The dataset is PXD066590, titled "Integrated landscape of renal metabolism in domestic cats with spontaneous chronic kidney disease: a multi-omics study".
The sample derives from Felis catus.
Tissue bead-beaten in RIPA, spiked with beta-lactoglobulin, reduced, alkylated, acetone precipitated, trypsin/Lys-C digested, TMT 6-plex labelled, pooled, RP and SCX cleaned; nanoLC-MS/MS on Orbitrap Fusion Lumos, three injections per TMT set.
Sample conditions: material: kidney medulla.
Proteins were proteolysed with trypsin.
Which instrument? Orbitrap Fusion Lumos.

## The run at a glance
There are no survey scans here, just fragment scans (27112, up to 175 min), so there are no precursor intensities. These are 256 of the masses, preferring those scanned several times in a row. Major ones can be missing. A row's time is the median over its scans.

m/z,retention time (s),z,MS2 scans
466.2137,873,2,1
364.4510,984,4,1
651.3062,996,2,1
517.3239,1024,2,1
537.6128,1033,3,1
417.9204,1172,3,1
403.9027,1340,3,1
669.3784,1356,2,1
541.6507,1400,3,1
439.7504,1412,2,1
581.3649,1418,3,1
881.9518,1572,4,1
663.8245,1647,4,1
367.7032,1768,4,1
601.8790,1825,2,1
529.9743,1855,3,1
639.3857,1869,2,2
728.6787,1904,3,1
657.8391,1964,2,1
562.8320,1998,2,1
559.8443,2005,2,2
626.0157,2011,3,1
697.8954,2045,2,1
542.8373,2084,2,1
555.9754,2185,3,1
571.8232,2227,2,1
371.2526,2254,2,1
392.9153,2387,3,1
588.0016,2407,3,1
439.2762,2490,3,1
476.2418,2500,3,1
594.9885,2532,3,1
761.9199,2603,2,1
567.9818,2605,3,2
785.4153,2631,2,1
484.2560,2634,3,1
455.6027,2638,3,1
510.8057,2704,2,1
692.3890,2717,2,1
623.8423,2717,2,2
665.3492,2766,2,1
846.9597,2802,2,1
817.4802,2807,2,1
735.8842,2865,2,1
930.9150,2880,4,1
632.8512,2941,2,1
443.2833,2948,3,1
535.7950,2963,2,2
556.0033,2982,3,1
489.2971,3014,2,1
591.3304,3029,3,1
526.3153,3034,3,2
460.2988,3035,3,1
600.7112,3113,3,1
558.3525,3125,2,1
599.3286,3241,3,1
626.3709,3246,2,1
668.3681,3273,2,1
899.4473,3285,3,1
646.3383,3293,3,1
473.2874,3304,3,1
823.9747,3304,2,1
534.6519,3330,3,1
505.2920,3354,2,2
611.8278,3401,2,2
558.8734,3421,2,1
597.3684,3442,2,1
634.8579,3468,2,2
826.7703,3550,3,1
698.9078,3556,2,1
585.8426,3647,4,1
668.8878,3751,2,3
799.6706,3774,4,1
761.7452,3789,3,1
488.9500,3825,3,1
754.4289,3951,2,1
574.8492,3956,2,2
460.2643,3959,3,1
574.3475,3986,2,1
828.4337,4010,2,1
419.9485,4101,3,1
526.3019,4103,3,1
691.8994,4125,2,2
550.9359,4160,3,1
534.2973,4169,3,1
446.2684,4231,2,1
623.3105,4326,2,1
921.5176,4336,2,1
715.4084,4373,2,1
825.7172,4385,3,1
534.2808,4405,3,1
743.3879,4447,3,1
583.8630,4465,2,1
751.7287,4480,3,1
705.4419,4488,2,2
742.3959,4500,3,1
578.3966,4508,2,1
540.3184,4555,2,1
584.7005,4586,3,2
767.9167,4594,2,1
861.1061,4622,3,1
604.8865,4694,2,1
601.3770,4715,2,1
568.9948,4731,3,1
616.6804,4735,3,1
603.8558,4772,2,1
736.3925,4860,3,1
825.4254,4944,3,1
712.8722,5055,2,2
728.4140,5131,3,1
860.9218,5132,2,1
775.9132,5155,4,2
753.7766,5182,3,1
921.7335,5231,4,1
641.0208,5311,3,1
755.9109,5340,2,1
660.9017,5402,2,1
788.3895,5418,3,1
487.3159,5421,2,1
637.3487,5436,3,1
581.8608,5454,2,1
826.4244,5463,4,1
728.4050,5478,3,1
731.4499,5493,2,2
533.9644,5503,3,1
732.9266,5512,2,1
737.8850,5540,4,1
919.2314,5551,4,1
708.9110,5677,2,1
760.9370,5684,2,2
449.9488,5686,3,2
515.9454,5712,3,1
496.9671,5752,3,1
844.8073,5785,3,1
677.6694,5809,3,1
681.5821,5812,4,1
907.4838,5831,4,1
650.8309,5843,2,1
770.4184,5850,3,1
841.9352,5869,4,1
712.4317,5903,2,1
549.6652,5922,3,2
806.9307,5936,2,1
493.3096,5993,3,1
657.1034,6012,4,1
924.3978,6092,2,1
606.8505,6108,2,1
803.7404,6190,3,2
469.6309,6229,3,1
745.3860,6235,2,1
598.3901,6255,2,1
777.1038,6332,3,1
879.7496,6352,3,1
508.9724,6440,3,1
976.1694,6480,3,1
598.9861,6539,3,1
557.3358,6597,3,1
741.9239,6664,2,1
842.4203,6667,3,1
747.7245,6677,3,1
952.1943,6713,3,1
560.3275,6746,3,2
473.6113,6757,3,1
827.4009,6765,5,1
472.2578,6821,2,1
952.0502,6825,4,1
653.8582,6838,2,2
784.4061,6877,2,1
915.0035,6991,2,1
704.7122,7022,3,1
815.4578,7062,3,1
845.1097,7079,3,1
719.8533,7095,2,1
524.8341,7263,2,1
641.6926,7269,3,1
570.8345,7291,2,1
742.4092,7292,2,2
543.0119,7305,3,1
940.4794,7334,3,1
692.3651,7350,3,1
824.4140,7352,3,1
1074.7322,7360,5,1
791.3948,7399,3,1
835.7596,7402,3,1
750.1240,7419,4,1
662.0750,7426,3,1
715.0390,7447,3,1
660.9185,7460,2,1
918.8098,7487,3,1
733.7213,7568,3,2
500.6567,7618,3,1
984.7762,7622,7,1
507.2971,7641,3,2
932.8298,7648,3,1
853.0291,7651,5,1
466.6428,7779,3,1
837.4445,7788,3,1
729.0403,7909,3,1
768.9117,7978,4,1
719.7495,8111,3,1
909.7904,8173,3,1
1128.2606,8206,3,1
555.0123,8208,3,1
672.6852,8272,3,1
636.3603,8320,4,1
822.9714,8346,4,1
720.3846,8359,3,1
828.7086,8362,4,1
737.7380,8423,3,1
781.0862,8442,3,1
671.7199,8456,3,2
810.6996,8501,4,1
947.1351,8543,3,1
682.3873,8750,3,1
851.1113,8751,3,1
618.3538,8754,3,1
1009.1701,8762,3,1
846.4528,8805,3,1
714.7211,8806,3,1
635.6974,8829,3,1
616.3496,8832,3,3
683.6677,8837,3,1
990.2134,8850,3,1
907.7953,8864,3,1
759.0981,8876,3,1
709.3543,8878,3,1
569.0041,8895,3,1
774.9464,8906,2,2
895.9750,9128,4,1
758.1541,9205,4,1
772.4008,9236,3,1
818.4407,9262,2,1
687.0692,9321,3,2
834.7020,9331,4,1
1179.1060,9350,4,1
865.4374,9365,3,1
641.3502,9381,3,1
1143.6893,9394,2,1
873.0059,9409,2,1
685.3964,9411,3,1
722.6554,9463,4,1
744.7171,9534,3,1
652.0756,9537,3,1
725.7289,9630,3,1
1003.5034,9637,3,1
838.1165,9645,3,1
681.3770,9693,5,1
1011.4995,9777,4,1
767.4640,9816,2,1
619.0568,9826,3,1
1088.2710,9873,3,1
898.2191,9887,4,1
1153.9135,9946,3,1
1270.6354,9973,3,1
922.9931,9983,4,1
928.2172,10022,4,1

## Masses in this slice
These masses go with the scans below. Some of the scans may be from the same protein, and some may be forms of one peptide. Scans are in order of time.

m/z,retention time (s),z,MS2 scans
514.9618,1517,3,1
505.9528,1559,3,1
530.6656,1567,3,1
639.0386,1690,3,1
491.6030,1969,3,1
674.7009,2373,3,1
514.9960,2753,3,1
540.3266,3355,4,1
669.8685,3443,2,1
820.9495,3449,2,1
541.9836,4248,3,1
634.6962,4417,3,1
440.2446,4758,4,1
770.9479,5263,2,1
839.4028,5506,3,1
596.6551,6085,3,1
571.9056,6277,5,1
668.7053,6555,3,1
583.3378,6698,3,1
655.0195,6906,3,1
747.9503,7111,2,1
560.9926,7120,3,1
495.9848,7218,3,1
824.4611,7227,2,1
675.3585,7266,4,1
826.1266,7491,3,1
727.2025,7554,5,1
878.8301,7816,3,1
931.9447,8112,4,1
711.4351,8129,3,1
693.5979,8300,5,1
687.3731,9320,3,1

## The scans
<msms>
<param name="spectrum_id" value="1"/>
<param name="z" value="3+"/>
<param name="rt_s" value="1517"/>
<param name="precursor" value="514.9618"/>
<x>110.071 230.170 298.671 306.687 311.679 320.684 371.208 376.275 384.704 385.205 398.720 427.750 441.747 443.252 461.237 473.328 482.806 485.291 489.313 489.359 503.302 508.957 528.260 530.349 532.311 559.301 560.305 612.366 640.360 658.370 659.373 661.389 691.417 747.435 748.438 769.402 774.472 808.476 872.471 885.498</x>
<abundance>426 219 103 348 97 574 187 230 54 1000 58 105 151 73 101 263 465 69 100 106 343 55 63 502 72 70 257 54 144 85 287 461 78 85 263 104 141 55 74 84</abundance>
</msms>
Labelled peaks: [(376.275, "y1"), (473.328, "y2"), (530.349, "y3"), (661.389, "y4"), (774.472, "y5"), (503.302, "b3"), (640.360, "b4"), (320.684, "b4^2+"), (769.402, "b5"), (385.205, "b5^2+"), (441.747, "b6^2+"), (885.498, "y6-H2O"), (443.252, "y6-H2O^2+"), (485.291, "b3-H2O"), (311.679, "b4-H2O^2+"), (612.366, "a4"), (508.957, "precursor-H2O^3+"), (110.071, "immonium H"), (230.170, "whole tag")]
Sequence: [TMT6plex]-ATTHEIMGPK[TMT6plex]
Confidence: very high, 99%
Protein: ENTH domain-containing protein (PICALM, A0ABI7YYW7)
Probable second peptide in the scan: [TMT6plex]-AC[Carbamidomethyl]VVHGSDLK[TMT6plex] (3+, m/z 515.29): b2 461.237, y2 489.359, b3 560.305, b4 659.373, y4 691.417, y5 748.438

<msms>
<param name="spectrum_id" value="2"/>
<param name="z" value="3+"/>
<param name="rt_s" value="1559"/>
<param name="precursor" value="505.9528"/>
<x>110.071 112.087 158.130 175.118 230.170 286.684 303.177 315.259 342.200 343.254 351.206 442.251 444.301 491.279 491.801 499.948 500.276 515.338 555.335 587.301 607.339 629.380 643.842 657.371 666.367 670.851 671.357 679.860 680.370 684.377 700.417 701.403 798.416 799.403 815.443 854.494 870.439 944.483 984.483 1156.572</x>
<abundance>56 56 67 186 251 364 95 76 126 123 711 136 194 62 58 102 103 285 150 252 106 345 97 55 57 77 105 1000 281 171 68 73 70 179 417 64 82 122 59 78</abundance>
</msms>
Labelled peaks: [(175.118, "y1"), (303.177, "y2"), (286.684, "y4^2+"), (701.403, "y5"), (351.206, "y5^2+"), (587.301, "y10^2+"), (343.254, "b1"), (444.301, "b2"), (515.338, "b3"), (629.380, "b4"), (700.417, "b5"), (815.443, "b6"), (944.483, "b7"), (607.339, "b9^2+"), (442.251, "y3-NH3"), (555.335, "y4-NH3"), (684.377, "y5-NH3"), (342.200, "y5-H2O^2+"), (799.403, "y6-NH3"), (870.439, "y7-NH3"), (984.483, "y8-NH3"), (1156.572, "y10-NH3"), (798.416, "b6-NH3"), (315.259, "a1"), (499.948, "precursor-H2O^3+"), (500.276, "precursor-NH3^3+"), (112.087, "immonium R-NH3"), (230.170, "whole tag")]
Sequence: [TMT6plex]-ITANADELRQR
Confidence: very high, 99%
Protein: Apolipoprotein A-IV (APOA4, M3W955)

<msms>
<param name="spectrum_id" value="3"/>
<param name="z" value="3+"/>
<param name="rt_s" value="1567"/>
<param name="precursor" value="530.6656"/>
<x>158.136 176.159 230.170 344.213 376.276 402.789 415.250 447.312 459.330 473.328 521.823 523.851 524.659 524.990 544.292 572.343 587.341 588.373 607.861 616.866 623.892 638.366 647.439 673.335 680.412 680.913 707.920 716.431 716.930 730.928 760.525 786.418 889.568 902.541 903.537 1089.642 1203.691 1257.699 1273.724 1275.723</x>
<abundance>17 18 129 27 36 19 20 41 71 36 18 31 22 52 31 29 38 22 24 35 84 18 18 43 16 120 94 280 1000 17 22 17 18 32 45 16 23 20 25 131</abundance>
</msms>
Labelled peaks: [(376.276, "y1"), (447.312, "y2"), (402.789, "y3^2+"), (459.330, "y4^2+"), (523.851, "y5^2+"), (588.373, "y6^2+"), (623.892, "y7^2+"), (344.213, "b1"), (415.250, "b2"), (544.292, "b3"), (673.335, "b4"), (786.418, "b5"), (572.343, "b6^2+"), (607.861, "b7^2+"), (524.659, "precursor-H2O^3+"), (524.990, "precursor-NH3^3+"), (230.170, "whole tag")]
Sequence: [TMT6plex]-NAEELK[TMT6plex]AK[TMT6plex]
Confidence: very high, 99%
Protein: Apolipoprotein A-IV (APOA4, M3W955)

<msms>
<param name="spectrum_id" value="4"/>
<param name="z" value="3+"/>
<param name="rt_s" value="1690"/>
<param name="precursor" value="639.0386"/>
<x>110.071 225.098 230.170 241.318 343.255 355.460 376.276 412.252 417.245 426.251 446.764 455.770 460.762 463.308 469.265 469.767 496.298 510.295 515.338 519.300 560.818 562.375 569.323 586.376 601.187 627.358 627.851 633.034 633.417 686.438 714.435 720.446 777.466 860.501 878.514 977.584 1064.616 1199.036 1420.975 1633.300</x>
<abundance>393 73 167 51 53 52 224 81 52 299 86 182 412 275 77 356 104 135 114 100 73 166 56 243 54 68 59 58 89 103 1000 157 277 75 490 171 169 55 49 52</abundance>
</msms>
Labelled peaks: [(376.276, "y1"), (463.308, "y2"), (562.375, "y3"), (633.417, "y4"), (720.446, "y5"), (777.466, "y6"), (878.514, "y7"), (977.584, "y8"), (1064.616, "y9"), (343.255, "b1"), (515.338, "b3"), (586.376, "b4"), (714.435, "b5"), (426.251, "b6^2+"), (469.767, "b7^2+"), (519.300, "b8^2+"), (860.501, "y7-H2O"), (417.245, "b6-H2O^2+"), (460.762, "b7-H2O^2+"), (510.295, "b8-H2O^2+"), (560.818, "b9-H2O^2+"), (686.438, "a5"), (633.034, "precursor-H2O^3+"), (225.098, "int. HS"), (110.071, "immonium H"), (230.170, "whole tag")]
Sequence: [TMT6plex]-ITAAQHSVTGSAVSK[TMT6plex]
Confidence: very high, 99%
Protein: ENTH domain-containing protein (PICALM, A0ABI7YYW7)

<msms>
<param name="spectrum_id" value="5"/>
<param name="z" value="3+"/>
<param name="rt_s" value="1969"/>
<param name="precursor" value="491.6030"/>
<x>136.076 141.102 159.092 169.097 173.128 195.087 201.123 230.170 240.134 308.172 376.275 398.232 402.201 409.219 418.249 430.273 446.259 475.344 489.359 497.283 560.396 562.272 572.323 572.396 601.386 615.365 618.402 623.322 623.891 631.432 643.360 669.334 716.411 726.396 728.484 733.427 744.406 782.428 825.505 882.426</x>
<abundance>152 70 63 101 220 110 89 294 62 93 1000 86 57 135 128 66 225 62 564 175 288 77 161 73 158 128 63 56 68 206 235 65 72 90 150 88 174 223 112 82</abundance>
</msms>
Labelled peaks: [(376.275, "y1"), (489.359, "y2"), (618.402, "y3"), (733.427, "y4"), (195.087, "b2"), (308.172, "b3"), (409.219, "b4"), (669.334, "b6"), (136.076, "immonium Y"), (230.170, "whole tag")]
Sequence: GHLTPYADELK[TMT6plex]
Confidence: very high, 99%
Protein: Apolipoprotein A-IV (APOA4, M3W955)

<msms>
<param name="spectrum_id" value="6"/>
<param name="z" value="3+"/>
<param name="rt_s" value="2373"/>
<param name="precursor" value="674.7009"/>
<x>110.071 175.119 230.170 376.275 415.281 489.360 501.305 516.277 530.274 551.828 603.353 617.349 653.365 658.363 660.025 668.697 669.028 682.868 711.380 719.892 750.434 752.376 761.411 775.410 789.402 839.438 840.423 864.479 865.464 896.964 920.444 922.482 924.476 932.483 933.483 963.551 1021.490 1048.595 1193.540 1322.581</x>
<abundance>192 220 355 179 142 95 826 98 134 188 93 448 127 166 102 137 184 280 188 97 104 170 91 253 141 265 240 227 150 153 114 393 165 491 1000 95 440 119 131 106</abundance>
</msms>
Labelled peaks: [(175.119, "y1"), (658.363, "y6"), (789.402, "y7"), (920.444, "y8"), (1021.490, "y9"), (1193.540, "y11"), (1322.581, "y12"), (840.423, "y13^2+"), (415.281, "b3^2+"), (501.305, "b5^2+"), (551.828, "b6^2+"), (617.349, "b7^2+"), (682.868, "b8^2+"), (711.380, "b9^2+"), (775.410, "b10^2+"), (839.438, "b11^2+"), (668.697, "precursor-H2O^3+"), (669.028, "precursor-NH3^3+"), (230.170, "whole tag")]
Sequence: [TMT6plex]-LK[TMT6plex]EGDTMMGQQVAR
Confidence: very high, 99%
Protein: Prostaglandin reductase 1 (PTGR1, A0ABI7WHF4)

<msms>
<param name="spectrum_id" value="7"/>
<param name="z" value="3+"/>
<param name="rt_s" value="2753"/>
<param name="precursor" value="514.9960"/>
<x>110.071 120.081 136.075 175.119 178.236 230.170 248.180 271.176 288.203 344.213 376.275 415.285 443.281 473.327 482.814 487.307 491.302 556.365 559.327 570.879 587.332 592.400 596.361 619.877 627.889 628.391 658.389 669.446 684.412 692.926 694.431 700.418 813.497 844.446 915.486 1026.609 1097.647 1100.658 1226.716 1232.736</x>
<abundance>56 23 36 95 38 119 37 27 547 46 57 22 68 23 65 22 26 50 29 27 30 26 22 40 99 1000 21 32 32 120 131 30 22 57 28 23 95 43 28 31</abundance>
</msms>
Labelled peaks: [(175.119, "y1"), (288.203, "y2"), (344.213, "b1"), (443.281, "b2"), (556.365, "b3"), (669.446, "b4"), (570.879, "b6^2+"), (628.391, "b7^2+"), (271.176, "y2-NH3"), (619.877, "b7-NH3^2+"), (415.285, "a2"), (587.332, "int. NK[TMT6plex]D"), (700.418, "int. INK[TMT6plex]D"), (230.170, "whole tag")]
Sequence: [TMT6plex]-NVLINK[TMT6plex]DIR
Confidence: very high, 99%
Protein: Calreticulin (CALR, A0ABI8ARZ6)

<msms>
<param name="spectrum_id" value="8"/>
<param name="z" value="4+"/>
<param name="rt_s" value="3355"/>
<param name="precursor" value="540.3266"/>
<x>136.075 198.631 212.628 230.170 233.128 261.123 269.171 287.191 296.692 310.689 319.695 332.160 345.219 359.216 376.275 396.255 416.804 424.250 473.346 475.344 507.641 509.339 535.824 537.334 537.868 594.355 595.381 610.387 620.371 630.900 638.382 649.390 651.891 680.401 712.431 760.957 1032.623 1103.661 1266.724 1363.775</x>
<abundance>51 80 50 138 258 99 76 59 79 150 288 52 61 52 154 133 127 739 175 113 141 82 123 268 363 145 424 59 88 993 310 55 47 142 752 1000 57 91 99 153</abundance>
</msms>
Labelled peaks: [(376.275, "y1"), (475.344, "y2"), (416.804, "y3^2+"), (473.346, "y4^2+"), (537.868, "y5^2+"), (595.381, "y6^2+"), (630.900, "y7^2+"), (712.431, "y8^2+"), (760.957, "y9^2+"), (507.641, "y9^3+"), (287.191, "b1"), (424.250, "b2"), (212.628, "b2^2+"), (537.334, "b3"), (269.171, "b3^2+"), (638.382, "b4"), (319.695, "b4^2+"), (620.371, "b4-H2O"), (310.689, "b4-H2O^2+"), (359.216, "b5-H2O^2+"), (396.255, "a2"), (509.339, "a3"), (610.387, "a4"), (535.824, "precursor-H2O^4+"), (233.128, "int. PY-CO"), (261.123, "int. PY"), (332.160, "int. PYA"), (136.075, "immonium Y"), (230.170, "whole tag")]
Sequence: [TMT6plex]-GHLTPYADELK[TMT6plex]VK[TMT6plex]
Confidence: very high, 99%
Protein: Apolipoprotein A-IV (APOA4, M3W955)

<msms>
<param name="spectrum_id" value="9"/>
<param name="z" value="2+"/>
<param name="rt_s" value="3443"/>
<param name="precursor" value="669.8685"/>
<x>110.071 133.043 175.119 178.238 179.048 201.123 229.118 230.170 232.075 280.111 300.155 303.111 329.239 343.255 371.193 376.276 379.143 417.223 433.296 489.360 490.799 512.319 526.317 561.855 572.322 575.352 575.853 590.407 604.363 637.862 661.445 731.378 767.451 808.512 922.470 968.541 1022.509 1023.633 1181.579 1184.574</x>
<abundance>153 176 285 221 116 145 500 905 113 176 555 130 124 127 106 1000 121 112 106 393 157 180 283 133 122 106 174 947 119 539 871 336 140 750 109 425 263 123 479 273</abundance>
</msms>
Labelled peaks: [(376.276, "y1"), (489.360, "y2"), (590.407, "y3"), (661.445, "y4"), (808.512, "y5"), (968.541, "y6"), (229.118, "b2"), (300.155, "b3"), (371.193, "b4"), (201.123, "a2"), (232.075, "int. AC[Carbamidomethyl]"), (303.111, "int. AAC[Carbamidomethyl]"), (379.143, "int. AC[Carbamidomethyl]F"), (133.043, "immonium C(cam)"), (230.170, "whole tag")]
Sequence: VEAAC[Carbamidomethyl]FATIK[TMT6plex]
Confidence: very high, 99%
Protein: Isocitrate dehydrogenase [NAD] subunit, mitochondrial (IDH3A, A0ABI7Z6N7)

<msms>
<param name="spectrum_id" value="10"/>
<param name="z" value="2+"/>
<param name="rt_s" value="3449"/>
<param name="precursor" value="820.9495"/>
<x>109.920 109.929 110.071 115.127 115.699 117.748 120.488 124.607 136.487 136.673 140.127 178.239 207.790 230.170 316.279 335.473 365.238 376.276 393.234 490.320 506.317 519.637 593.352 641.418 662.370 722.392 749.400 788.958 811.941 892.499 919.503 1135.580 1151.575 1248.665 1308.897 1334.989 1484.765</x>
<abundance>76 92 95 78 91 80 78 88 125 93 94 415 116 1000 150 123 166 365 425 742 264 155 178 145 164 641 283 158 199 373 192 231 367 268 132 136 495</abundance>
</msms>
Labelled peaks: [(376.276, "y1"), (490.320, "y2"), (662.370, "y4"), (749.400, "y5"), (919.503, "y7"), (1135.580, "y9"), (1248.665, "y10"), (393.234, "b1"), (506.317, "b2"), (593.352, "b3"), (722.392, "b4"), (892.499, "b6"), (1151.575, "b9"), (365.238, "a1"), (811.941, "precursor-H2O^2+"), (230.170, "whole tag")]
Sequence: [TMT6plex]-YLSEVASGDNK[TMT6plex]
Confidence: very high, 99%
Protein: 14-3-3 domain-containing protein (YWHAB, A0ABI7YDN1)

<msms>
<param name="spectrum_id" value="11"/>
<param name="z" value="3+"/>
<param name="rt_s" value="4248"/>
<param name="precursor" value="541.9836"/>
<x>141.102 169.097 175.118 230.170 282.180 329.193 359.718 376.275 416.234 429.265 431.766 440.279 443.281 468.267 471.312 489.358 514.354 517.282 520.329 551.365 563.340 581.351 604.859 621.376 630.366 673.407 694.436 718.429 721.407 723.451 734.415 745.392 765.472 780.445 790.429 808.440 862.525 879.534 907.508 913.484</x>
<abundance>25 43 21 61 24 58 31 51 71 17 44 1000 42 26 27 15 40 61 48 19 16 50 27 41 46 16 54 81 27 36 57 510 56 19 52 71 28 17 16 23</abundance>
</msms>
Labelled peaks: [(175.118, "y1"), (329.193, "y3"), (440.279, "y8^2+"), (604.859, "y11^2+"), (416.234, "b2"), (517.282, "b3"), (630.366, "b4"), (745.392, "b5"), (913.484, "b7"), (468.267, "y4-NH3"), (581.351, "y5-NH3"), (694.436, "y6-NH3"), (765.472, "y7-NH3"), (862.525, "y8-NH3"), (431.766, "y8-NH3^2+"), (141.102, "int. PA-CO"), (169.097, "int. PA"), (282.180, "int. PAL"), (551.365, "int. PALLR"), (230.170, "whole tag")]
Sequence: [TMT6plex]-ADTLDPALLRPGR
Confidence: very high, 99%
Protein: AAA+ ATPase domain-containing protein (PSMC4, A0ABI8AID0)

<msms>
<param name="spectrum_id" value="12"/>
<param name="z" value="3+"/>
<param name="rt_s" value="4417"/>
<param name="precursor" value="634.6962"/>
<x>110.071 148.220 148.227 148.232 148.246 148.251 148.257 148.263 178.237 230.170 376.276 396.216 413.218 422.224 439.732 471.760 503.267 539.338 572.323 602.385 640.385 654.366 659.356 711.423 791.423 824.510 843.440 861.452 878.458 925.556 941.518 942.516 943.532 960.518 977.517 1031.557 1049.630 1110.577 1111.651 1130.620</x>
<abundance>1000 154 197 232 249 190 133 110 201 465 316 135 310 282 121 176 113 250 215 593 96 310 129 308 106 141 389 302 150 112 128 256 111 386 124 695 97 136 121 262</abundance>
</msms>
Labelled peaks: [(376.276, "y1"), (539.338, "y2"), (654.366, "y3"), (791.423, "y4"), (396.216, "y4^2+"), (878.458, "y5"), (439.732, "y5^2+"), (977.517, "y6"), (640.385, "b4"), (711.423, "b5"), (824.510, "b6"), (925.556, "b7"), (1111.651, "b9"), (110.071, "immonium H"), (230.170, "whole tag")]
Sequence: [TMT6plex]-AEPLALTVSHDYK[TMT6plex]
Confidence: very high, 99%
Protein: Vitellogenin domain-containing protein (APOB, A0ABI7X5H2)

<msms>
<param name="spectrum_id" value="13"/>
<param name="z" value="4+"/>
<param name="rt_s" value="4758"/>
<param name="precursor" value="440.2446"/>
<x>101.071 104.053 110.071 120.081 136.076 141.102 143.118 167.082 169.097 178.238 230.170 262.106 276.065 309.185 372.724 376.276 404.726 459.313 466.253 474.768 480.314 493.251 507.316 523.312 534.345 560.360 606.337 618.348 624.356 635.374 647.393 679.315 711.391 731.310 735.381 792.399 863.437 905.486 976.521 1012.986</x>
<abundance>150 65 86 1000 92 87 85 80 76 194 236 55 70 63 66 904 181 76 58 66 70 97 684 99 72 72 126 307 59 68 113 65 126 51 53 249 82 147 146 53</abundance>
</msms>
Labelled peaks: [(376.276, "y1"), (507.316, "y2"), (635.374, "y3"), (493.251, "b4"), (606.337, "b5"), (735.381, "b6"), (792.399, "b7"), (905.486, "b8"), (976.521, "b9"), (618.348, "y3-NH3"), (624.356, "y9-H2O^2+"), (101.071, "immonium Q"), (104.053, "immonium M"), (110.071, "immonium H"), (120.081, "immonium F"), (230.170, "whole tag")]
Sequence: LNHQLEGLAFQMK[TMT6plex]
Confidence: very high, 99%
Protein: Apolipoprotein A-IV (APOA4, M3W955)

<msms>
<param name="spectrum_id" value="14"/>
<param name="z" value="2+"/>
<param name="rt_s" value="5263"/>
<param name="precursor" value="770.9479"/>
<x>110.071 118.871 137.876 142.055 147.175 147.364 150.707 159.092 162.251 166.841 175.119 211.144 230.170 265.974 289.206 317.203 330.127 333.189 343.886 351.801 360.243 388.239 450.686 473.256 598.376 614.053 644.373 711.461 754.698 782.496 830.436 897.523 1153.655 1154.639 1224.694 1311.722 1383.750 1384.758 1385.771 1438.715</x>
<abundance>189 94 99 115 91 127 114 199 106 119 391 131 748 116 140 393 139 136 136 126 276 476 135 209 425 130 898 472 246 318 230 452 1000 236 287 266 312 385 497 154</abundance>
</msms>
Labelled peaks: [(175.119, "y1"), (644.373, "y5"), (830.436, "y7"), (1153.655, "y10"), (1224.694, "y11"), (317.203, "b1"), (388.239, "b2"), (598.376, "b4"), (711.461, "b5"), (782.496, "b6"), (897.523, "b7"), (289.206, "a1"), (360.243, "a2"), (211.144, "int. PL"), (230.170, "whole tag")]
Sequence: [TMT6plex]-SAPLIADQEVLR
Confidence: very high, 99%
Protein: Neutral cholesterol ester hydrolase 1 (NCEH1, A0ABI7WPK8)

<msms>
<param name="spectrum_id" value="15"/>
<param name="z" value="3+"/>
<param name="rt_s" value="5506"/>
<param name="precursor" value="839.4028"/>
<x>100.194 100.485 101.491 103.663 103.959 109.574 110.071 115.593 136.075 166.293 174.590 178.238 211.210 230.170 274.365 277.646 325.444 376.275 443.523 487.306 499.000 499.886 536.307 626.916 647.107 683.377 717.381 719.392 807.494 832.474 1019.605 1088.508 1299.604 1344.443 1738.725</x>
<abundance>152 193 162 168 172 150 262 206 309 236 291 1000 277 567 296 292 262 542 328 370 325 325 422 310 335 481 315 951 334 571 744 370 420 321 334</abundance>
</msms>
Labelled peaks: [(376.275, "y1"), (536.307, "y2"), (683.377, "y3"), (1088.508, "y7"), (1299.604, "y9"), (487.306, "b3"), (230.170, "whole tag")]
Sequence: [TMT6plex]-GTVPGITSC[Carbamidomethyl]DPNSGTC[Carbamidomethyl]FC[Carbamidomethyl]K[TMT6plex]
Confidence: high, 90%
Protein: Laminin subunit beta 2 (LAMB2, A0ABI8ASV9)

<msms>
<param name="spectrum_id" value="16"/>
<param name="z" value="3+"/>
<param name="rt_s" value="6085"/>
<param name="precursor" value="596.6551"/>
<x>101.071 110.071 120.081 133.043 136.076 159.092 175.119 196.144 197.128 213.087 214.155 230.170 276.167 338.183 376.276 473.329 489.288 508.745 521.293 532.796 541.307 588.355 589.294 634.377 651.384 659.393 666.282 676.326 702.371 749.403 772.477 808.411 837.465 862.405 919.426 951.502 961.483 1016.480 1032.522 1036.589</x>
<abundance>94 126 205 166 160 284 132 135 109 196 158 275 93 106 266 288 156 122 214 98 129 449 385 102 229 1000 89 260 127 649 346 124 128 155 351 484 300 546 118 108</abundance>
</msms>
Labelled peaks: [(175.119, "y1"), (276.167, "y2"), (589.294, "y5"), (676.326, "y6"), (862.405, "y7"), (919.426, "y8"), (1016.480, "y9"), (508.745, "y9^2+"), (489.288, "b3"), (588.355, "b4"), (659.393, "b5"), (772.477, "b6"), (159.092, "immonium W"), (230.170, "whole tag")]
Sequence: [TMT6plex]-ATSVALPGWSPSETR
Confidence: very high, 99%
Protein: protein kinase C (PKN2, A0ABI7YXM7)

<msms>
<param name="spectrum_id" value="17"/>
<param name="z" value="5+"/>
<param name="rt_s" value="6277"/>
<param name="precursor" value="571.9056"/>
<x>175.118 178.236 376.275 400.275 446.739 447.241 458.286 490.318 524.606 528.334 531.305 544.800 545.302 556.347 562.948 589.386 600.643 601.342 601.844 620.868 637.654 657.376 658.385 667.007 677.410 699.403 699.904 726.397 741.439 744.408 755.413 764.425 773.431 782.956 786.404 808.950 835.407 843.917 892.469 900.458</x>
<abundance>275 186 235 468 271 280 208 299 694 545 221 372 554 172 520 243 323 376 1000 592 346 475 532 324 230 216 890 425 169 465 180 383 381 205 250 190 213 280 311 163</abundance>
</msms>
Labelled peaks: [(175.118, "y1"), (786.404, "y12^2+"), (524.606, "y12^3+"), (843.917, "y13^2+"), (562.948, "y13^3+"), (900.458, "y14^2+"), (600.643, "y14^3+"), (667.007, "y16^3+"), (400.275, "b2"), (528.334, "b3"), (657.376, "b4"), (744.408, "b5"), (835.407, "y13-NH3^2+"), (726.397, "b5-H2O")]
Sequence: [TMT6plex]-GLQESLAQLN[Deamidated]SHLDRQVEEFRR
Confidence: high, 85%
Protein: Apolipoprotein A-IV (APOA4, M3W955)

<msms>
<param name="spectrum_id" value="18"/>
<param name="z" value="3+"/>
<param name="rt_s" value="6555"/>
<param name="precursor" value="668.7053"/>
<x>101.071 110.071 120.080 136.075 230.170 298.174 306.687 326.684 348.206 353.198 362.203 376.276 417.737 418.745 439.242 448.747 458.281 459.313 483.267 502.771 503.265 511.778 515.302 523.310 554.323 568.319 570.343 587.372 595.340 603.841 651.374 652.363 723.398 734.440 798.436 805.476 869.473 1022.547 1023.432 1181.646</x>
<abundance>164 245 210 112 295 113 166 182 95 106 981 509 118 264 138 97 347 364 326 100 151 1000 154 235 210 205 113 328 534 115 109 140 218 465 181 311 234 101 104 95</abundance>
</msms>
Labelled peaks: [(376.276, "y1"), (523.310, "y2"), (651.374, "y3"), (798.436, "y4"), (869.473, "y5"), (458.281, "b2"), (595.340, "b3"), (298.174, "b3^2+"), (723.398, "b4"), (362.203, "b4^2+"), (418.745, "b5^2+"), (483.267, "b6^2+"), (1022.547, "b7"), (511.778, "b7^2+"), (568.319, "b8^2+"), (603.841, "b9^2+"), (459.313, "y2-CH4SO"), (587.372, "y3-CH4SO"), (734.440, "y4-CH4SO"), (805.476, "y5-CH4SO"), (353.198, "b4-H2O^2+"), (502.771, "b7-H2O^2+"), (503.265, "b7-NH3^2+"), (101.071, "immonium Q"), (110.071, "immonium H"), (120.080, "immonium F"), (230.170, "whole tag")]
Sequence: [TMT6plex]-LN[Deamidated]HQLEGLAFQM[Oxidation]K[TMT6plex]
Confidence: very high, 98%
Protein: Apolipoprotein A-IV (APOA4, M3W955)

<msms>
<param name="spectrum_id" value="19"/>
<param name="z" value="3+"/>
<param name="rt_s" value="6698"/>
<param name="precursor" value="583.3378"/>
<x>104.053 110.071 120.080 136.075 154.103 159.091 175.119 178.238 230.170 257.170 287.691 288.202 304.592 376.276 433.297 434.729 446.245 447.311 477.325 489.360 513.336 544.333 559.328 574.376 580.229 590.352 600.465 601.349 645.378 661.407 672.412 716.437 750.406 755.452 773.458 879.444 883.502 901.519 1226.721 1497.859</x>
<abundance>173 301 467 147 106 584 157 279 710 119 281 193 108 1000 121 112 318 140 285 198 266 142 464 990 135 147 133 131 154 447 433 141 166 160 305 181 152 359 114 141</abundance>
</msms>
Labelled peaks: [(376.276, "y1"), (477.325, "y2"), (574.376, "y3"), (287.691, "y3^2+"), (661.407, "y4"), (446.245, "b2"), (559.328, "b3"), (672.412, "b4"), (773.458, "b5"), (901.519, "b6"), (755.452, "b5-H2O"), (883.502, "b6-H2O"), (159.091, "immonium W"), (230.170, "whole tag")]
Sequence: [TMT6plex]-SEILTQWSPTK[TMT6plex]
Confidence: very high, 99%
Protein: Vitellogenin domain-containing protein (APOB, A0ABI7X5H2)

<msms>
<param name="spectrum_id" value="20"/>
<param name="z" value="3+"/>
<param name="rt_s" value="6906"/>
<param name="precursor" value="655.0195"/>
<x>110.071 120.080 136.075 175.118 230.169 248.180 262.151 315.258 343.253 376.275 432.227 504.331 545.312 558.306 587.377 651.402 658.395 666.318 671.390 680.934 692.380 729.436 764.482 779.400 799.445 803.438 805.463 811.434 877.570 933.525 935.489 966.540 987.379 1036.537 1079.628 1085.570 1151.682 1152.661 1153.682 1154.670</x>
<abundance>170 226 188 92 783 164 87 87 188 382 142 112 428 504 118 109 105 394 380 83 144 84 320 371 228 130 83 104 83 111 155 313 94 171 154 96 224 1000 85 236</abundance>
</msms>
Labelled peaks: [(175.118, "y1"), (262.151, "y2"), (666.318, "y6"), (779.400, "y7"), (935.489, "y9"), (1036.537, "y10"), (558.306, "b3"), (671.390, "b4"), (799.445, "b5"), (1085.570, "b8"), (120.080, "immonium F"), (230.169, "whole tag")]
Sequence: [TMT6plex]-AQELQQTGVLGAFESR
Confidence: very high, 99%
Protein: Laminin subunit beta 2 (LAMB2, A0ABI8ASV9)

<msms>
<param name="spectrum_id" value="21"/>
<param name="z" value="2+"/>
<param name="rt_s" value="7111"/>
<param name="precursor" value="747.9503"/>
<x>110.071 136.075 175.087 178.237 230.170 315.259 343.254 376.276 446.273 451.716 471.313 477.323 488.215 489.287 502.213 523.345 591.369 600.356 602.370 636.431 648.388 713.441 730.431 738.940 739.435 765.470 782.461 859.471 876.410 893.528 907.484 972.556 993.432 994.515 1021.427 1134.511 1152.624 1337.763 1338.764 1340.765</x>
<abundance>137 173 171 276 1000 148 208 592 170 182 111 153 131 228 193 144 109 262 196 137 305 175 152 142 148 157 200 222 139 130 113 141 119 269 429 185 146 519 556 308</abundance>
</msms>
Labelled peaks: [(376.276, "y1"), (782.461, "y5"), (343.254, "b1"), (471.313, "b2"), (600.356, "b3"), (713.441, "b4"), (315.259, "a1"), (738.940, "precursor-H2O^2+"), (739.435, "precursor-NH3^2+"), (230.170, "whole tag")]
Sequence: [TMT6plex]-LQEIFSTAK[TMT6plex]
Confidence: very high, 98%
Protein: Vitellogenin domain-containing protein (APOB, A0ABI7X5H2)

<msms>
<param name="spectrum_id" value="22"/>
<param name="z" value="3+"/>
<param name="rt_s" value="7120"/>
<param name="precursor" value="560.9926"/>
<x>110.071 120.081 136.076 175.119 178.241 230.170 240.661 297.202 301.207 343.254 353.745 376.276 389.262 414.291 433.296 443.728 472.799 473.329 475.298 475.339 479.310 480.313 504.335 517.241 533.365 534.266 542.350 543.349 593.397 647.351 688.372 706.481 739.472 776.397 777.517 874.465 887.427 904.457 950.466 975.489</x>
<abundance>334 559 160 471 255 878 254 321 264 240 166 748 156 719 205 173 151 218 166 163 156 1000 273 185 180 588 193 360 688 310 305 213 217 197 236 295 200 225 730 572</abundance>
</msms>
Labelled peaks: [(175.119, "y1"), (534.266, "y4"), (647.351, "y5"), (776.397, "y6"), (904.457, "y7"), (975.489, "y8"), (343.254, "b1"), (480.313, "b2"), (240.661, "b2^2+"), (593.397, "b3"), (297.202, "b3^2+"), (706.481, "b4"), (353.745, "b4^2+"), (777.517, "b5"), (389.262, "b5^2+"), (517.241, "y4-NH3"), (887.427, "y7-NH3"), (443.728, "y7-H2O^2+"), (110.071, "immonium H"), (120.081, "immonium F"), (230.170, "whole tag")]
Sequence: [TMT6plex]-LHLIAQELPFDR
Confidence: very high, 99%
Protein: Exocyst complex component 5 (EXOC5, A0ABI7Y8L7)

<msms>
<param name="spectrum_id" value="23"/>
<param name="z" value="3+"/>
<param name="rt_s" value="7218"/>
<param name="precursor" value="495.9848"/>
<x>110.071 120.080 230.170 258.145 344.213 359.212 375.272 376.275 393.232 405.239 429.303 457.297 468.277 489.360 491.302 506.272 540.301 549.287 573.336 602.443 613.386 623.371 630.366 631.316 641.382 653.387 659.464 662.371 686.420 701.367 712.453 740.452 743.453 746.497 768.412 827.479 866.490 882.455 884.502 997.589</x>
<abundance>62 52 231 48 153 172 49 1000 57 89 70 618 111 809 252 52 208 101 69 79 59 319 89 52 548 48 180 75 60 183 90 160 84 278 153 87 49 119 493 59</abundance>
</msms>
Labelled peaks: [(376.275, "y1"), (489.360, "y2"), (602.443, "y3"), (659.464, "y4"), (746.497, "y5"), (344.213, "b1"), (457.297, "b2"), (641.382, "b4"), (740.452, "b5"), (827.479, "b6"), (884.502, "b7"), (997.589, "b8"), (623.371, "b4-H2O"), (866.490, "b7-H2O"), (429.303, "a2"), (613.386, "a4"), (712.453, "a5"), (258.145, "int. SGL"), (230.170, "whole tag")]
Sequence: [TMT6plex]-NLPSVSGLLK[TMT6plex]
Confidence: very high, 99%
Protein: Amine oxidase (MAOA, A0ABI7VTN5)

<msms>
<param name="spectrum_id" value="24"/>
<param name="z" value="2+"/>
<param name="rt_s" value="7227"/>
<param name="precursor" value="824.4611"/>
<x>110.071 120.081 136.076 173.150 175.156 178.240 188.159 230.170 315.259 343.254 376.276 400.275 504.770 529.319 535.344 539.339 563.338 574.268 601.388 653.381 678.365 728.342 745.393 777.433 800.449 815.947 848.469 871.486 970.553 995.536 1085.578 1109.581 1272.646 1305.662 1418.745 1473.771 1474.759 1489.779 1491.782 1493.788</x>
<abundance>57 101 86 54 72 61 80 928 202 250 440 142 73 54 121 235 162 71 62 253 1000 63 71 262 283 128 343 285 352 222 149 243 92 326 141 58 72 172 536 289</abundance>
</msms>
Labelled peaks: [(376.276, "y1"), (539.339, "y2"), (653.381, "y3"), (800.449, "y4"), (871.486, "y5"), (970.553, "y6"), (1085.578, "y7"), (1305.662, "y9"), (343.254, "b1"), (400.275, "b2"), (563.338, "b3"), (678.365, "b4"), (777.433, "b5"), (848.469, "b6"), (995.536, "b7"), (1109.581, "b8"), (1272.646, "b9"), (315.259, "a1"), (535.344, "a3"), (815.947, "precursor-NH3^2+"), (120.081, "immonium F"), (136.076, "immonium Y"), (230.170, "whole tag")]
Sequence: [TMT6plex]-LGYDVAFNYK[TMT6plex]
Confidence: very high, 99%
Protein: Prostaglandin reductase 1 (PTGR1, A0ABI7WHF4)

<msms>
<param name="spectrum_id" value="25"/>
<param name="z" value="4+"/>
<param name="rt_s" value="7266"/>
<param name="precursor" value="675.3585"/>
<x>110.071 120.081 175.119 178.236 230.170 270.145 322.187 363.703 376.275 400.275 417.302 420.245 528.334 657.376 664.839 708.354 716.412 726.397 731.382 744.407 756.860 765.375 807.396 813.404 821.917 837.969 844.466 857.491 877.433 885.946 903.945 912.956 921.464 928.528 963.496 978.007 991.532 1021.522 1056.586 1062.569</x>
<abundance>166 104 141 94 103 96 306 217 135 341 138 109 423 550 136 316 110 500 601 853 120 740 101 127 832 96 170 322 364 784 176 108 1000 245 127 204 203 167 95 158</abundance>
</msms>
Compared with scan 17, this peptide measures about 157.09 Da lighter. Shared peaks include scan 17's b2, b3, b4, b5 and y1. Shifted by that mass, divided by the ion's charge: that scan's y13^2+ to 765.375 (y12^2+ here), y14^2+ to 821.917 (y13^2+ here).
Labelled peaks: [(175.119, "y1"), (322.187, "y2"), (807.396, "y6"), (963.496, "y7"), (664.839, "y10^2+"), (708.354, "y11^2+"), (765.375, "y12^2+"), (821.917, "y13^2+"), (885.946, "y14^2+"), (921.464, "y15^2+"), (978.007, "y16^2+"), (1021.522, "y17^2+"), (400.275, "b2"), (528.334, "b3"), (657.376, "b4"), (744.407, "b5"), (857.491, "b6"), (928.528, "b7"), (1056.586, "b8"), (756.860, "y12-NH3^2+"), (813.404, "y13-NH3^2+"), (877.433, "y14-NH3^2+"), (912.956, "y15-NH3^2+"), (726.397, "b5-H2O"), (716.412, "a5"), (110.071, "immonium H"), (120.081, "immonium F"), (230.170, "whole tag")]
Sequence: [TMT6plex]-GLQESLAQLNSHLDRQVEEFR
Confidence: very high, 99%
Protein: Apolipoprotein A-IV (APOA4, M3W955)

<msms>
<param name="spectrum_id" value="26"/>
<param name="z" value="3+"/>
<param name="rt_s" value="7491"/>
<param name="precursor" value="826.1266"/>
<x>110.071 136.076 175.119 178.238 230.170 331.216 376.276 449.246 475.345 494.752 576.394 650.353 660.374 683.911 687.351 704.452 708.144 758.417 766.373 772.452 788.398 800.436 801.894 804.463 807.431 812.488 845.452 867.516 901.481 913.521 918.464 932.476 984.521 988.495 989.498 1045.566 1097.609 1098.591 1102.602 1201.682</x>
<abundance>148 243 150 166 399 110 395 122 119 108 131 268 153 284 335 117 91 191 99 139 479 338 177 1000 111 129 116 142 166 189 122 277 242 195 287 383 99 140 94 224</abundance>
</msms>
Labelled peaks: [(376.276, "y1"), (475.345, "y2"), (576.394, "y3"), (704.452, "y4"), (867.516, "y5"), (687.351, "b4"), (800.436, "b5"), (913.521, "b6"), (1098.591, "b8"), (331.216, "a1"), (136.076, "immonium Y"), (230.170, "whole tag")]
Sequence: [TMT6plex]-EAEQLLQGPLGDQYQTVK[TMT6plex] isolated at M+1
Confidence: high, 90%
Protein: Laminin subunit beta 2 (LAMB2, A0ABI8ASV9)

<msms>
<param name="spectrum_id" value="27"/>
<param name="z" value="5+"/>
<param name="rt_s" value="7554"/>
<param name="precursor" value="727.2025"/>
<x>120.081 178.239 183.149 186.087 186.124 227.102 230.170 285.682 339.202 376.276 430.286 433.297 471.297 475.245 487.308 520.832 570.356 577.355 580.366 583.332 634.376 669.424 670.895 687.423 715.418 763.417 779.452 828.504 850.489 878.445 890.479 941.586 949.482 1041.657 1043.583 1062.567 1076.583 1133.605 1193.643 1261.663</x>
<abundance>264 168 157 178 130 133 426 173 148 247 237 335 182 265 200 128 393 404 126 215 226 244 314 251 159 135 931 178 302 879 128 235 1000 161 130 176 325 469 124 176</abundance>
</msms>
Labelled peaks: [(583.332, "y5"), (779.452, "y7"), (850.489, "y8"), (1076.583, "y10"), (1261.663, "y12"), (1043.583, "y17^2+"), (430.286, "b2"), (577.355, "b3"), (634.376, "b4"), (763.417, "b5"), (878.445, "b6"), (949.482, "b7"), (1062.567, "b8"), (1133.605, "b9"), (186.087, "int. AN"), (227.102, "int. PE"), (339.202, "int. PIQ"), (487.308, "int. EK[TMT6plex]"), (687.423, "int. SIEK[TMT6plex]"), (120.081, "immonium F"), (230.170, "whole tag")]
Sequence: [TMT6plex]-SIFGEDALANVSIEK[TMT6plex]PIQQGPEAPVTGHIR
Confidence: high, 90%
Protein: Coatomer subunit beta (COPB1, A0ABI7YM31)

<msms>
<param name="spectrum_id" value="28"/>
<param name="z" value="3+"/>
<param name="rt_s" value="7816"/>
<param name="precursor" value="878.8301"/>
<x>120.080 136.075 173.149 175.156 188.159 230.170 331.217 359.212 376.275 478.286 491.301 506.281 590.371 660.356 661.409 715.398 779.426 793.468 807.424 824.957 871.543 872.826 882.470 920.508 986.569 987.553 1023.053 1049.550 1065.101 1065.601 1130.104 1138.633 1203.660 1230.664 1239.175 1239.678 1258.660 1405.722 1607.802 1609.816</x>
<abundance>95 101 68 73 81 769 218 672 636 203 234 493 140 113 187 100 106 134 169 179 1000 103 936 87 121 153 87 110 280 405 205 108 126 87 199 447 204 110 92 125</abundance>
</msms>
Labelled peaks: [(376.275, "y1"), (491.301, "y2"), (590.371, "y3"), (661.409, "y4"), (871.543, "y6"), (986.569, "y7"), (793.468, "y10^2+"), (1065.101, "y15^2+"), (1138.633, "y16^2+"), (359.212, "b1"), (506.281, "b2"), (660.356, "b4"), (807.424, "b5"), (920.508, "b6"), (1049.550, "b7"), (824.957, "b10^2+"), (882.470, "b11^2+"), (1023.053, "b14^2+"), (1130.104, "b16^2+"), (331.217, "a1"), (478.286, "a2"), (779.426, "a5"), (872.826, "precursor-H2O^3+"), (120.080, "immonium F"), (230.170, "whole tag"), (1065.601, "y15^2+ 13C")]
Sequence: [TMT6plex]-EFPGFLENQK[TMT6plex]DPLAVDK[TMT6plex]
Confidence: very high, 99%
Protein: Protein S100-A10 (A0ABI7ZF33)

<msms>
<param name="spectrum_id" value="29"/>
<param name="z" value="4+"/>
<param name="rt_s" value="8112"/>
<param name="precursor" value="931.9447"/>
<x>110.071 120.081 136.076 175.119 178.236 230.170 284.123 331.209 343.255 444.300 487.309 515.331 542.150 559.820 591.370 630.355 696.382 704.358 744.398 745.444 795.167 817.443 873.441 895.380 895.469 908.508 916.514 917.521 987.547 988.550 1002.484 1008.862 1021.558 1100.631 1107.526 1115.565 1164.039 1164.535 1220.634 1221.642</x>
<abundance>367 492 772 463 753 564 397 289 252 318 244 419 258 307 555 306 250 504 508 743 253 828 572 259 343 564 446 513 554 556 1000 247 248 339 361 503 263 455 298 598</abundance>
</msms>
Labelled peaks: [(175.119, "y1"), (331.209, "y3"), (515.331, "y5"), (630.355, "y6"), (744.398, "y7"), (873.441, "y8"), (1002.484, "y9"), (1115.565, "y10"), (343.255, "b1"), (444.300, "b2"), (591.370, "b3"), (745.444, "b5"), (908.508, "b6"), (1164.039, "b18^2+"), (284.123, "int. PGE"), (110.071, "immonium H"), (120.081, "immonium F"), (136.076, "immonium Y"), (230.170, "whole tag"), (1164.535, "b18^2+ 13C")]
Sequence: [TMT6plex]-ITFPGYFTNTC[Carbamidomethyl]C[Carbamidomethyl]SHPLSNPGELEENDAIGVR
Confidence: high, 90%
Protein: isopentenyl-diphosphate Delta-isomerase (IDI1, A0ABI7YN79)

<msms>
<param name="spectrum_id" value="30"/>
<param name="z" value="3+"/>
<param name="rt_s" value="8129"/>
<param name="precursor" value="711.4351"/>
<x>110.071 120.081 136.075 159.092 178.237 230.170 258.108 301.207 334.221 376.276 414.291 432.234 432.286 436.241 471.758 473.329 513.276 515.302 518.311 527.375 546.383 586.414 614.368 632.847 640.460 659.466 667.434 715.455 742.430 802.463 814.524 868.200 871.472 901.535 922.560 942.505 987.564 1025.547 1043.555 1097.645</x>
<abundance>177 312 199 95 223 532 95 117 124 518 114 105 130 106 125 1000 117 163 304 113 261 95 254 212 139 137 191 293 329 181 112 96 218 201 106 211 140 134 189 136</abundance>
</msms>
Labelled peaks: [(376.276, "y1"), (473.329, "y2"), (667.434, "y4"), (334.221, "y4^2+"), (922.560, "y7"), (802.463, "b6"), (901.535, "b7"), (120.081, "immonium F"), (230.170, "whole tag")]
Sequence: [TMT6plex]-TVFPGAVPVLPASPPPK[TMT6plex]
Confidence: high, 90%
Protein: Epidermal growth factor receptor pathway substrate 15 like 1 (EPS15L1, A0ABI8AP85)

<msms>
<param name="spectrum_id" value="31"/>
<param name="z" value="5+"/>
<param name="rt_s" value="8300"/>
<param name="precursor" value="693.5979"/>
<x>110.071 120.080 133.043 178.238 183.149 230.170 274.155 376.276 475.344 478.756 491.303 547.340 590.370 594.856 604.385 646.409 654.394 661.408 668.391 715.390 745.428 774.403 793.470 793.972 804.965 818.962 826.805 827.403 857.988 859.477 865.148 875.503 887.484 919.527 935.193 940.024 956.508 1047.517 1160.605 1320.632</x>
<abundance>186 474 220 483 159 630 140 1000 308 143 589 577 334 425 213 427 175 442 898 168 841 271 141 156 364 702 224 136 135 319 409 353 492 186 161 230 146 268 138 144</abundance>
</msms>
Compared with scan 28, the neutral mass is about 829.48 Da heavier. Recurring here: that scan's y1, y2, y3, y4 and y10^2+.
Labelled peaks: [(376.276, "y1"), (491.303, "y2"), (590.370, "y3"), (661.408, "y4"), (793.470, "y10^2+"), (857.988, "y11^2+"), (594.856, "b6^2+"), (668.391, "b7^2+"), (745.428, "b9^2+"), (818.962, "b10^2+"), (875.503, "b11^2+"), (940.024, "b12^2+"), (826.805, "b15^3+"), (865.148, "b16^3+"), (935.193, "b18^3+"), (715.390, "int. NQK[TMT6plex]D"), (120.080, "immonium F"), (230.170, "whole tag"), (793.972, "y10^2+ 13C")]
Sequence: [TMT6plex]-VLMEK[TMT6plex]EFPGFLENQK[TMT6plex]DPLAVDK[TMT6plex]
Confidence: very high, 99%
Protein: Protein S100-A10 (A0ABI7ZF33)

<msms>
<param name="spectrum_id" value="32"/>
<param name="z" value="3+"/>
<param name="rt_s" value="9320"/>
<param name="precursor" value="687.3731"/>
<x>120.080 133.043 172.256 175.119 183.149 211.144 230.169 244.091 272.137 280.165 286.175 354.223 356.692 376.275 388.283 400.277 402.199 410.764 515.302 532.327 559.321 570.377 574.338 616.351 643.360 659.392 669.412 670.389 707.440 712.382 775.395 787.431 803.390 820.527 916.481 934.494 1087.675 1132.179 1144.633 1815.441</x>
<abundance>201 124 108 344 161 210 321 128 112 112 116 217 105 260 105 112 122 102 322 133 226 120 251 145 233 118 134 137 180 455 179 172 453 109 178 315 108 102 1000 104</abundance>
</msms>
Labelled peaks: [(175.119, "y1"), (559.321, "y5"), (280.165, "y5^2+"), (787.431, "y7"), (934.494, "y8"), (1144.633, "y10"), (400.277, "b2"), (515.302, "b3"), (643.360, "b4"), (803.390, "b5"), (916.481, "b6"), (775.395, "a5"), (183.149, "int. IP-CO"), (211.144, "int. IP"), (244.091, "int. DQ"), (120.080, "immonium F"), (133.043, "immonium C(cam)"), (230.169, "whole tag")]
Sequence: [TMT6plex]-GIDQC[Carbamidomethyl]IPLFVEAALER
Confidence: very high, 99%
Protein: Importin N-terminal domain-containing protein (IPO7, A0ABI7Y290)

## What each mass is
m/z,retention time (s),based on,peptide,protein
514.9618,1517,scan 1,[TMT6plex]-ATTHEIMGPK[TMT6plex],PICALM
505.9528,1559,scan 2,[TMT6plex]-ITANADELRQR,APOA4
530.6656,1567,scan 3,[TMT6plex]-NAEELK[TMT6plex]AK[TMT6plex],APOA4
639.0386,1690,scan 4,[TMT6plex]-ITAAQHSVTGSAVSK[TMT6plex],PICALM
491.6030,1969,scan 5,GHLTPYADELK[TMT6plex],APOA4
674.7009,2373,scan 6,[TMT6plex]-LK[TMT6plex]EGDTMMGQQVAR,PTGR1
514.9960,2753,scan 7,[TMT6plex]-NVLINK[TMT6plex]DIR,CALR
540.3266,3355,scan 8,[TMT6plex]-GHLTPYADELK[TMT6plex]VK[TMT6plex],APOA4
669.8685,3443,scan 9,VEAAC[Carbamidomethyl]FATIK[TMT6plex],IDH3A
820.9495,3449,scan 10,[TMT6plex]-YLSEVASGDNK[TMT6plex],YWHAB
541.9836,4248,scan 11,[TMT6plex]-ADTLDPALLRPGR,PSMC4
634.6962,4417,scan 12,[TMT6plex]-AEPLALTVSHDYK[TMT6plex],APOB
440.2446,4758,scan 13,LNHQLEGLAFQMK[TMT6plex],APOA4
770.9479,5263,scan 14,[TMT6plex]-SAPLIADQEVLR,NCEH1
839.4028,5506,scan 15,[TMT6plex]-GTVPGITSC[Carbamidomethyl]DPNSGTC[Carbamidomethyl]FC[Carbamidomethyl]K[TMT6plex],LAMB2
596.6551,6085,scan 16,[TMT6plex]-ATSVALPGWSPSETR,PKN2
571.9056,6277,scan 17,[TMT6plex]-GLQESLAQLN[Deamidated]SHLDRQVEEFRR,APOA4
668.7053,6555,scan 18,[TMT6plex]-LN[Deamidated]HQLEGLAFQM[Oxidation]K[TMT6plex],APOA4
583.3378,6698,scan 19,[TMT6plex]-SEILTQWSPTK[TMT6plex],APOB
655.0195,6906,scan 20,[TMT6plex]-AQELQQTGVLGAFESR,LAMB2
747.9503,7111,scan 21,[TMT6plex]-LQEIFSTAK[TMT6plex],APOB
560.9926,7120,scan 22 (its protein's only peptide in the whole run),[TMT6plex]-LHLIAQELPFDR,EXOC5 (rests on one peptide)
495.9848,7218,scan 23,[TMT6plex]-NLPSVSGLLK[TMT6plex],MAOA
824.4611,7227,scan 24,[TMT6plex]-LGYDVAFNYK[TMT6plex],PTGR1
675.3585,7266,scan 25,[TMT6plex]-GLQESLAQLNSHLDRQVEEFR,APOA4
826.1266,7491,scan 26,[TMT6plex]-EAEQLLQGPLGDQYQTVK[TMT6plex] isolated at M+1,LAMB2
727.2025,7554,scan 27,[TMT6plex]-SIFGEDALANVSIEK[TMT6plex]PIQQGPEAPVTGHIR,COPB1
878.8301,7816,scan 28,[TMT6plex]-EFPGFLENQK[TMT6plex]DPLAVDK[TMT6plex],Protein S100-A10 (A0ABI7ZF33)
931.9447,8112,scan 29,[TMT6plex]-ITFPGYFTNTC[Carbamidomethyl]C[Carbamidomethyl]SHPLSNPGELEENDAIGVR,IDI1
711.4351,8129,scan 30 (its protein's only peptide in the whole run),[TMT6plex]-TVFPGAVPVLPASPPPK[TMT6plex],EPS15L1 (rests on one peptide)
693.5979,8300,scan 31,[TMT6plex]-VLMEK[TMT6plex]EFPGFLENQK[TMT6plex]DPLAVDK[TMT6plex],Protein S100-A10 (A0ABI7ZF33)
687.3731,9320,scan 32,[TMT6plex]-GIDQC[Carbamidomethyl]IPLFVEAALER,IPO7

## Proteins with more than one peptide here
- Scans 1 and 4: 2 peptides of ENTH domain-containing protein (PICALM, A0ABI7YYW7). These scans cover residues 10-24 and 29-38 of its 689 residues.
- Scans 2, 3, 5, 8, 13, 17, 18 and 25: 7 peptides of Apolipoprotein A-IV (APOA4, M3W955). These scans cover residues 199-211, 234-246, 248-266 and 284-305 of its 382 residues.
- Scans 6 and 24: 2 peptides of Prostaglandin reductase 1 (PTGR1, A0ABI7WHF4). These scans cover residues 64-77 and 192-201 of its 336 residues.
- Scans 12, 19 and 21: 3 peptides of Vitellogenin domain-containing protein (APOB, A0ABI7X5H2). These scans cover residues 421-429, 1130-1140 and 1930-1942 of its 4441 residues.
- Scans 15, 20 and 26: 3 peptides of Laminin subunit beta 2 (LAMB2, A0ABI8ASV9). These scans cover residues 479-497, 1218-1233 and 1700-1717 of its 1801 residues.
- Scans 28 and 31: 2 peptides of Protein S100-A10 (A0ABI7ZF33). These scans cover residues 132-153 of its 196 residues.